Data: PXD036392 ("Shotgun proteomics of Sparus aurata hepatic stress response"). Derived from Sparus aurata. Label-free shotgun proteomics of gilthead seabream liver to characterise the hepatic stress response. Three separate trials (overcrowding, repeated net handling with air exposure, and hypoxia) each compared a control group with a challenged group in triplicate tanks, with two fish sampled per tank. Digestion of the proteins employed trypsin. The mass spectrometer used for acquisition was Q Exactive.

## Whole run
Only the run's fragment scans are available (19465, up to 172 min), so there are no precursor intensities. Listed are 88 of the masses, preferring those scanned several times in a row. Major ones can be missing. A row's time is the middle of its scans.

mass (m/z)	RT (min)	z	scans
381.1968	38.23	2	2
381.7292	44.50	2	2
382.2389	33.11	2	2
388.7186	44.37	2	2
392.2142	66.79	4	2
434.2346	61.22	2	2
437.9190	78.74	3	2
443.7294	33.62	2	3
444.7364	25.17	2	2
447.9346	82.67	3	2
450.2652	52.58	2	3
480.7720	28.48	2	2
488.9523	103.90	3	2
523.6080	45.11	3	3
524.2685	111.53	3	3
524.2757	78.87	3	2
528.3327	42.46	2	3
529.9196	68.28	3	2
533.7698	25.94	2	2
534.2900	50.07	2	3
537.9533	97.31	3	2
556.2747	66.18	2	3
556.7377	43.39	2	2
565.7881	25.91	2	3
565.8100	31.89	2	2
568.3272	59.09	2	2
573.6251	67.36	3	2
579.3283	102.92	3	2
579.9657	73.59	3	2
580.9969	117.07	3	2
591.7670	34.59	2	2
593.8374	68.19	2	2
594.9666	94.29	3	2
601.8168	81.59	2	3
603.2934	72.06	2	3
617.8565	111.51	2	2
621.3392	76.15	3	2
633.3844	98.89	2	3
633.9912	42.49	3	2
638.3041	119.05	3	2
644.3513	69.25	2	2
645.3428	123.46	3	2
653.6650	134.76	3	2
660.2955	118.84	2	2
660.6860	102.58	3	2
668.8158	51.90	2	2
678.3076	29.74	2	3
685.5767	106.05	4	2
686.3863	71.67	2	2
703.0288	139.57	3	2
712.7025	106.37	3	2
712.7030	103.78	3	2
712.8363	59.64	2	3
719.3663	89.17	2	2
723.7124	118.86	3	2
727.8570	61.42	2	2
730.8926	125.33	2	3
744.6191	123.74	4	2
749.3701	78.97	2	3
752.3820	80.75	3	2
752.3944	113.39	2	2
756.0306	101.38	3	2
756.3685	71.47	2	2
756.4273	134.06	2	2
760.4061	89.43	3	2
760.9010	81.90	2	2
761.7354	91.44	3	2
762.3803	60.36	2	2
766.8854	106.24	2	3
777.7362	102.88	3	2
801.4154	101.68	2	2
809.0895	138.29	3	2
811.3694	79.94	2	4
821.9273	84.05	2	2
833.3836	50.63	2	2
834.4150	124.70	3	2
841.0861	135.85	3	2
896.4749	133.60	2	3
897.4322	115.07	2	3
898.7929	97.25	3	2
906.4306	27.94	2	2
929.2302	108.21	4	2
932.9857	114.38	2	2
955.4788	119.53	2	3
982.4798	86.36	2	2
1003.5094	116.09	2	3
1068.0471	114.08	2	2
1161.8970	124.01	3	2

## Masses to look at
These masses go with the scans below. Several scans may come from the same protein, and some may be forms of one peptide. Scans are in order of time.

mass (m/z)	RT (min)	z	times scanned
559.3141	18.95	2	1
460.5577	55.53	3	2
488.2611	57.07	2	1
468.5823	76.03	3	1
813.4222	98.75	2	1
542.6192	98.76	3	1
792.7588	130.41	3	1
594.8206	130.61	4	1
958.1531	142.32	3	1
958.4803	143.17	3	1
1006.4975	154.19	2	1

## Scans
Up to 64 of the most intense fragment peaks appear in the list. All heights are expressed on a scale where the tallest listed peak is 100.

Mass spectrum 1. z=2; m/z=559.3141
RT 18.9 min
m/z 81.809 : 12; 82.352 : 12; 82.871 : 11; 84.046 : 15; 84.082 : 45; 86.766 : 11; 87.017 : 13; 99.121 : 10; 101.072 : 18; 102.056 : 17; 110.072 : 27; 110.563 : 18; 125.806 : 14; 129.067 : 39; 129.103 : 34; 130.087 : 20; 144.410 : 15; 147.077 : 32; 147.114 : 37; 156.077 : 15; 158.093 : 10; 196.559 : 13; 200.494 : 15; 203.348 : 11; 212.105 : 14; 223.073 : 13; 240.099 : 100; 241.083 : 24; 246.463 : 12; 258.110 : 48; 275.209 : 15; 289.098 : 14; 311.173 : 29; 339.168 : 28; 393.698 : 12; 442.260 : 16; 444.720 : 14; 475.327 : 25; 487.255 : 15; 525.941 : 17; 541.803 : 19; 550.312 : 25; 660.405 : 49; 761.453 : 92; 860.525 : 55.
Fragment annotation: y1 +K (147.114), y2 +K (275.209), y4 +SL (475.327), y6 +GQ (660.405), y7 +T (761.453), y8 +V (860.525), b2 +EQ (258.110), y1-18 (129.103), y1-17 (130.087), b2-18 (240.099), b2-17 (241.083), b3-18 (339.168), a1 (102.056), precursor-18^2+ (550.312), Imm-E-18 (84.046), Imm-K-17 (84.082), Imm-Q (101.072)
Likeliest peptide: EQVTGQSLKK
Confidence: secure

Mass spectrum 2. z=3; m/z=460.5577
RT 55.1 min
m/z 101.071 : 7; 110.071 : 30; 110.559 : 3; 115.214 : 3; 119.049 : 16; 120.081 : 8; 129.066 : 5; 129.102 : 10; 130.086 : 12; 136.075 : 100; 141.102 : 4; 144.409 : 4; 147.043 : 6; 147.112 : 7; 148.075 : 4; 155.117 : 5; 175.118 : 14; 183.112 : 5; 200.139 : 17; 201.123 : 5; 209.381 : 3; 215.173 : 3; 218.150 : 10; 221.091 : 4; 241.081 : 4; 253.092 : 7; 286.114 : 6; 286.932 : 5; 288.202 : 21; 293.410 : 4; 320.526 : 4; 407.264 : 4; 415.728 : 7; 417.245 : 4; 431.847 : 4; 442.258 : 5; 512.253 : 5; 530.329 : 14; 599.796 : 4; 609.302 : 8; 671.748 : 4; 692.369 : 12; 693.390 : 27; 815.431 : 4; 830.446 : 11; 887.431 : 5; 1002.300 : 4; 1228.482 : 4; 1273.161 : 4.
Fragment annotation: y1 +R (175.118), y2 +I (288.202), y3 +E (417.245), y4 +L (530.329), y5 +Y (693.390), y6 +H (830.446), y6^2+ (415.728), b2 +YG (221.091), y10-18^2+ (599.796), internal GA-28 (101.071), internal GA (129.066), Imm-H (110.071), Imm-Y (136.075)
Likeliest peptide: YGAEEHYLEIR
Confidence: secure

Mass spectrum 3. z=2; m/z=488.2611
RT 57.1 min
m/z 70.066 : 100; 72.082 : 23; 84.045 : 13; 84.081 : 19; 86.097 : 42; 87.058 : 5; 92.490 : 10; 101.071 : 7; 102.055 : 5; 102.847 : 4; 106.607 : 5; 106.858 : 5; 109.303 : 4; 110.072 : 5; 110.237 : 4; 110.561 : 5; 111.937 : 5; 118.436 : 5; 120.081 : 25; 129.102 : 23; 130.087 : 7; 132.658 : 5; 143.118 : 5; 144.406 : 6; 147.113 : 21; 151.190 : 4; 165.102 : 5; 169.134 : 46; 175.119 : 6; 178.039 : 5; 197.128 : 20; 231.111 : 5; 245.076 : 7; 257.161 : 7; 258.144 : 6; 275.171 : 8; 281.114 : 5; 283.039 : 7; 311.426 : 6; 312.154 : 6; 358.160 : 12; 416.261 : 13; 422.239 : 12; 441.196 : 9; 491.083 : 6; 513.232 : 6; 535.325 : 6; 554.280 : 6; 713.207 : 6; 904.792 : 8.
Fragment annotation: y1 +K (147.113), y2 +Q (275.171), y3 +F (422.239), y4 +L (535.325), b2 +PV (197.128), b3 +D (312.154), b4 +E (441.196), b5 +L (554.280), y1-18 (129.102), y1-17 (130.087), y2-18 (257.161), y2-17 (258.144), a2 (169.134), internal DE (245.076), internal DEL (358.160), Imm-P (70.066), Imm-V (72.082), Imm-E-18 (84.045), Imm-K-17 (84.081), Imm-L/I (86.097), Imm-Q (101.071), Imm-E (102.055), Imm-F (120.081)
Likeliest peptide: PVDELFQK
Confidence: secure

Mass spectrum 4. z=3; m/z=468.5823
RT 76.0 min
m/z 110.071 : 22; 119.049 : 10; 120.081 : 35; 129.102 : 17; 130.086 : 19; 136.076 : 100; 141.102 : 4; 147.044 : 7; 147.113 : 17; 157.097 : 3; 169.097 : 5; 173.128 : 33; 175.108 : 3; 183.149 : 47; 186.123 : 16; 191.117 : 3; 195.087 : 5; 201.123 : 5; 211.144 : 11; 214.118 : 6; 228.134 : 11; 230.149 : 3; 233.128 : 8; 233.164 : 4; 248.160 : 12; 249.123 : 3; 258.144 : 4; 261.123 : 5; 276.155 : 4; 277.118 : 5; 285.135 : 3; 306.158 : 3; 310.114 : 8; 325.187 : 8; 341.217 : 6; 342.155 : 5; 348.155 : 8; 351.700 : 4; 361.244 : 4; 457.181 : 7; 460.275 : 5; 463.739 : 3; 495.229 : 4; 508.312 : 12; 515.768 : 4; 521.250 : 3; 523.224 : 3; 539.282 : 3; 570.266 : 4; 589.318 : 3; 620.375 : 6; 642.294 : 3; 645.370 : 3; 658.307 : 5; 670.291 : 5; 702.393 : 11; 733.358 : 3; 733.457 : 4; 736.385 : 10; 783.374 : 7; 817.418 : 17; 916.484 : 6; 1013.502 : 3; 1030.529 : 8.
Fragment annotation: y1 +K (147.113), y2 +T (248.160), y3 +L (361.244), y4 +F (508.312), y5 +H (645.370), y6 +G (702.393), y6^2+ (351.700), y7 +D (817.418), y8 +V (916.484), y9 +N (1030.529), y9^2+ (515.768), b2 +YP (261.123), y1-18 (129.102), y1-17 (130.086), y2-18 (230.149), y9-17 (1013.502), a2 (233.128), internal PI-28 (183.149), internal NV-28 (186.123), internal GH (195.087), internal PI (211.144), internal NV (214.118), internal IN (228.134), internal HF (285.135), internal DGH (310.114), internal PIN (325.187), internal GHF (342.155), internal DGHF (457.181), internal PINVD (539.282), Imm-H (110.071), Imm-F (120.081), Imm-Y (136.076)
Likeliest peptide: YPINVDGHFLTK
Confidence: secure

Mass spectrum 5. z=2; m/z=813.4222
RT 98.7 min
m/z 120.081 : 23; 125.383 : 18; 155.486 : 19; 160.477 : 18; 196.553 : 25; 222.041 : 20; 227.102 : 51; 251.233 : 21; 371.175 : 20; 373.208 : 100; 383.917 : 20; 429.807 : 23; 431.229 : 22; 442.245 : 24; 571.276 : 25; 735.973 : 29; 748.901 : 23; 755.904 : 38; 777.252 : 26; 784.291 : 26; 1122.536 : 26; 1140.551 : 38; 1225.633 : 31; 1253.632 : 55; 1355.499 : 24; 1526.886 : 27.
Fragment annotation: y3 +PEK (373.208), y12^2+ (755.904), b9 (1140.551), b10 +L (1253.632), b9-18 (1122.536), a10 (1225.633), Imm-F (120.081)
Likeliest peptide: DRFLFMTQTLPEK
Confidence: probable

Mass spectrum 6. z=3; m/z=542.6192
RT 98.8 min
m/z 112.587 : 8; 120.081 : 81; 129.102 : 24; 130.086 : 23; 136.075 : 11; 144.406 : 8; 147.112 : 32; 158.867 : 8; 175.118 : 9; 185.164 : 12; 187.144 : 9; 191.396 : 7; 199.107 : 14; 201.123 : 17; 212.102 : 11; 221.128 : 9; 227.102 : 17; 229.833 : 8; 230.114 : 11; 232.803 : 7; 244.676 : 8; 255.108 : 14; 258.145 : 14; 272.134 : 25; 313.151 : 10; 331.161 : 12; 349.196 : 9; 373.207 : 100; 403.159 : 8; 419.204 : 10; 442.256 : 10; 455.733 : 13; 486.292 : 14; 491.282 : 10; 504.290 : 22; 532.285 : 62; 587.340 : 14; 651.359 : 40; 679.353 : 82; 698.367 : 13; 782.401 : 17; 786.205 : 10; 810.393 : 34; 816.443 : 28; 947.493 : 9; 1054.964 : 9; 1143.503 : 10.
Fragment annotation: y1 +K (147.112), y3 +PE (373.207), y4 +L (486.292), y5 +T (587.340), y7 +TQ (816.443), y8 +M (947.493), b2 +DR (272.134), b3 +F (419.204), b4 +L (532.285), b5 +F (679.353), b6 +M (810.393), y1-18 (129.102), y1-17 (130.086), y2-18 (258.145), y6-17 (698.367), y6-18^2+ (349.196), b2-17 (255.108), a4 (504.290), a5 (651.359), a6 (782.401), internal PE-28 (199.107), internal TQ-18 (212.102), internal PE (227.102), internal TQ (230.114), internal TQT-18 (313.151), internal TQT (331.161), Imm-F (120.081)
Likeliest peptide: DRFLFMTQTLPEK
Confidence: secure

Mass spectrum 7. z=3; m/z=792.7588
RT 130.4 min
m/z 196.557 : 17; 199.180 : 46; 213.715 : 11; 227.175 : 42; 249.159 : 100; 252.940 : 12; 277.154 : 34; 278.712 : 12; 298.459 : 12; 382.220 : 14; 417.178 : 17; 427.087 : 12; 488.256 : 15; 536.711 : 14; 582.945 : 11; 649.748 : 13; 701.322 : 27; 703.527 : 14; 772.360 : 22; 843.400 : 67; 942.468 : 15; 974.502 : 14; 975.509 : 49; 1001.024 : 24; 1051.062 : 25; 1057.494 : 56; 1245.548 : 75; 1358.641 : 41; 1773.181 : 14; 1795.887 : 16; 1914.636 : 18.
Fragment annotation: y8 (975.509), y8^2+ (488.256), y17^2+ (1001.024), b2 +YL (277.154), a2 (249.159)
Likeliest peptide: YLVNIDGHFLTKPVDELFQK
Confidence: uncertain

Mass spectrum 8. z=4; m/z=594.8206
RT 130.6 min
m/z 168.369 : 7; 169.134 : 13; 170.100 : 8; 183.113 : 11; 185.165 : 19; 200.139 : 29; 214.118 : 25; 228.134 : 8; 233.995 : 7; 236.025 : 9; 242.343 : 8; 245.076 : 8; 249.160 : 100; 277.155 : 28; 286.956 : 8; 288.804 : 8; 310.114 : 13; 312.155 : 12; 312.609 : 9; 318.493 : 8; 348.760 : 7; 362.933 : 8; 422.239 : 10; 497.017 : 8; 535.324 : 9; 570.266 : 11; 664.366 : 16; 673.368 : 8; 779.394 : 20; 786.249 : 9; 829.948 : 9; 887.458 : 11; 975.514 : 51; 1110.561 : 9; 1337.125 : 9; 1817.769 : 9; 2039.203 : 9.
Fragment annotation: y3 +FQK (422.239), y4 +L (535.324), y5 +E (664.366), y6 +D (779.394), y8 +PV (975.514), y14^2+ (829.948), y15^2+ +D (887.458), b2 +YL (277.155), a2 (249.160), internal NI-28 (200.139), internal VN (214.118), internal NI (228.134), internal DE (245.076), internal DGH (310.114), internal PVD (312.155)
Likeliest peptide: YLVNIDGHFLTKPVDELFQK
Confidence: probable

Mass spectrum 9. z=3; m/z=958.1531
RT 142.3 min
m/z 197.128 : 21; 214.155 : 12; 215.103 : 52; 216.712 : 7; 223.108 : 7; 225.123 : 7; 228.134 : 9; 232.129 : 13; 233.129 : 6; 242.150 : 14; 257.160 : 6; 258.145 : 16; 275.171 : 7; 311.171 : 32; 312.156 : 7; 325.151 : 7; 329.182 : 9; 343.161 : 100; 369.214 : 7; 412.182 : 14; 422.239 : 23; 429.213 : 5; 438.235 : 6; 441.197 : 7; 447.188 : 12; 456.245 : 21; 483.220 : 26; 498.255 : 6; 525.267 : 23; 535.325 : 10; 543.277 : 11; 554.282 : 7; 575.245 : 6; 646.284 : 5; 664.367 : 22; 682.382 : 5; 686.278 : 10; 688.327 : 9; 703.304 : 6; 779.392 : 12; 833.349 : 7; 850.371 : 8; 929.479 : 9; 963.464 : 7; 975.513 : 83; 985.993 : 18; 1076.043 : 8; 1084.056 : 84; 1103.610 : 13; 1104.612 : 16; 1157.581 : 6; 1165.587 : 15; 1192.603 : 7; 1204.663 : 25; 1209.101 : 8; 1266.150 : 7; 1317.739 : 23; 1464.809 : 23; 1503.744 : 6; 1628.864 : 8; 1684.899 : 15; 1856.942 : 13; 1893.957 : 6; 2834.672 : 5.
Relative to scan 3, this peptide measures about 1896.93 Da heavier. The peaks in common include scan 3's y2, y3 and y4.
Fragment annotation: y2 +QK (275.171), y3 +F (422.239), y4 +L (535.325), y5 +E (664.367), y6 +D (779.392), y8 +PV (975.513), y9 +K (1103.610), y10 +T (1204.663), y11 +L (1317.739), y12 +F (1464.809), y14 +GY (1684.899), y16 +GD (1856.942), y17^2+ +N (985.993), y19^2+ +PV (1084.056), y20^2+ +Y (1165.587), y21^2+ +S (1209.101), b2 +DV (215.103), b3 +Q (343.161), b4 +L (456.245), b5 +S (543.277), y2-18 (257.160), y2-17 (258.145), b3-18 (325.151), b4-18 (438.235), b5-18 (525.267), b6-18 (688.327), internal PV (197.128), internal QL-28 (214.155), internal VQ (228.134), internal QL (242.150), internal PVN (311.171), internal PVD (312.156), internal QLS (329.182), internal PVDE (441.197), internal PVNGD (483.220), internal PVDEL (554.282), y9 13C (1104.612)
Likeliest peptide: DVQLSYPVNGDGYFLTKPVDELFQK
Confidence: secure

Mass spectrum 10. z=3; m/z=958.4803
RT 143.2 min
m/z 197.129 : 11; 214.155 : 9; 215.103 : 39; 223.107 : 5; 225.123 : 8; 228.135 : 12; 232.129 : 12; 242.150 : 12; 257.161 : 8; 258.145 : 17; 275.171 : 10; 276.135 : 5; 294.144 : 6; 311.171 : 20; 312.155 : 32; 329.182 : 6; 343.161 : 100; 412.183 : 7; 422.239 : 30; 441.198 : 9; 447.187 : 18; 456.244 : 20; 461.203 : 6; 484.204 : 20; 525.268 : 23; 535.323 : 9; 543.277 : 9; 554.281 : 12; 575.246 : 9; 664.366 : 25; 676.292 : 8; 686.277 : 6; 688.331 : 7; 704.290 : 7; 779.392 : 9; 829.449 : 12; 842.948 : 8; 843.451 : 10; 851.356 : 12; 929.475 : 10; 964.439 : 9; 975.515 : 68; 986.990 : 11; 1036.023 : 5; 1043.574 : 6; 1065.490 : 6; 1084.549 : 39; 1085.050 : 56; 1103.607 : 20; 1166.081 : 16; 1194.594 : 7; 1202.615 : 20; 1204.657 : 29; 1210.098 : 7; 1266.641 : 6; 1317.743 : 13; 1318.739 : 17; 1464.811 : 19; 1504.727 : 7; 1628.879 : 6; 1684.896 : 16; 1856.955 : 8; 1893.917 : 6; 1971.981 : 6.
Compared with scan 9, this peptide measures about 0.98 Da heavier. Shared peaks include that scan's y6, y8, y9, y10, y11, y12, y14 and y16. Shifted by that mass, divided by the ion's charge: that scan's y19^2+ to 1084.549, y20^2+ to 1166.081.
Fragment annotation: y2 +QK (275.171), y3 +F (422.239), y4 +L (535.323), y5 +E (664.366), y6 +D (779.392), y8 +PV (975.515), y9 +K (1103.607), y10 +T (1204.657), y11 +L (1317.743), y12 +F (1464.811), y14 +GY (1684.896), y14^2+ (842.948), y16 +GD (1856.955), y17 +N(+0.98) (1971.981), y18^2+ +V (1036.023), y19^2+ +P (1084.549), y20^2+ +Y (1166.081), b2 +DV (215.103), b3 +Q (343.161), b4 +L (456.244), b5 +S (543.277), y2-18 (257.161), y2-17 (258.145), b5-18 (525.268), b6-18 (688.331), internal PV (197.129), internal QL-28 (214.155), internal VQ (228.135), internal QL (242.150), internal FQ (276.135), internal QLS-18 (311.171), internal PVN(+0.98) (312.155), internal QLS (329.182), internal PVDE (441.198), internal PVN(+0.98)GD (484.204), internal PVDEL (554.281), y14^2+ 13C (843.451), y19^2+ 13C (1085.050), y11 13C (1318.739)
Likeliest peptide: DVQLSYPVN(+0.98)GDGYFLTKPVDELFQK
Confidence: probable

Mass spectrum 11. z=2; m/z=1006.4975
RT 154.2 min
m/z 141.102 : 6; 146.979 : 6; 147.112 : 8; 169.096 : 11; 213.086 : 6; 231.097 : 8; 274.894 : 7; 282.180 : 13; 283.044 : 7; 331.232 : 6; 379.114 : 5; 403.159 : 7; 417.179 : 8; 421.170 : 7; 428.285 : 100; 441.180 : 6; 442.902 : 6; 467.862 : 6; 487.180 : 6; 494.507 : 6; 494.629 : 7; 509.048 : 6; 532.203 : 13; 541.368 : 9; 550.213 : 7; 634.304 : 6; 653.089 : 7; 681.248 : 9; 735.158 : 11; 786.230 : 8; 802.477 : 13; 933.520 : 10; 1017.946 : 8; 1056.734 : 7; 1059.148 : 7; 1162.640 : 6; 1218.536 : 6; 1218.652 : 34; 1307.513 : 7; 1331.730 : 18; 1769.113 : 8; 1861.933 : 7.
Fragment annotation: y1 +K (147.112), y3 +AI (331.232), y4 +P (428.285), y5 +I (541.368), y7 +FN (802.477), y8 +M (933.520), y11 +GDL (1218.652), y12 +L (1331.730), b4 (421.170), b5 +E (550.213), b6 +M (681.248), b4-18 (403.159), b5-18 (532.203), internal PA-28 (141.102), internal PA (169.096), internal TE-18 (213.086), internal TE (231.097), internal IPA (282.180), internal MLGD (417.179)
Likeliest peptide: DGFTEMLGDLMFNIPAIK
Confidence: secure

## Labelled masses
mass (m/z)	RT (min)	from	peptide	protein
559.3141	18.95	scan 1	EQVTGQSLKK	Carboxylesterase type B domain-containing protein (A0A671U713)
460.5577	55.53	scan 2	YGAEEHYLEIR	Carboxylesterase type B domain-containing protein (A0A671U713)
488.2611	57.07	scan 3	PVDELFQK	Carboxylesterase type B domain-containing protein (A0A671U713)
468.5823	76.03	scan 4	YPINVDGHFLTK	Carboxylesterase type B domain-containing protein (A0A671U713)
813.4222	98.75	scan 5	DRFLFMTQTLPEK	a variant or close relative of Carboxylesterase type B domain-containing protein (A0A671U713)
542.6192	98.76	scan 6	DRFLFMTQTLPEK	a variant or close relative of Carboxylesterase type B domain-containing protein (A0A671U713)
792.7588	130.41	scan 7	YLVNIDGHFLTKPVDELFQK (uncertain)	Carboxylesterase type B domain-containing protein (A0A671U713), if the peptide is right
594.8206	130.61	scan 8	YLVNIDGHFLTKPVDELFQK	Carboxylesterase type B domain-containing protein (A0A671U713)
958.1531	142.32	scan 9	DVQLSYPVNGDGYFLTKPVDELFQK	a variant or close relative of Carboxylesterase type B domain-containing protein (A0A671U713)
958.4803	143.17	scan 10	DVQLSYPVN(+0.98)GDGYFLTKPVDELFQK	a variant or close relative of Carboxylesterase type B domain-containing protein (A0A671U713)
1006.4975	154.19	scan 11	DGFTEMLGDLMFNIPAIK	Carboxylesterase type B domain-containing protein (A0A671U713)

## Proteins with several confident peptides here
- Scans 1, 2, 3, 4, 5, 6, 8, 9, 10 and 11: 8 peptides of Carboxylesterase type B domain-containing protein (A0A671U713) or of its close relatives. Scan 7 may belong here too.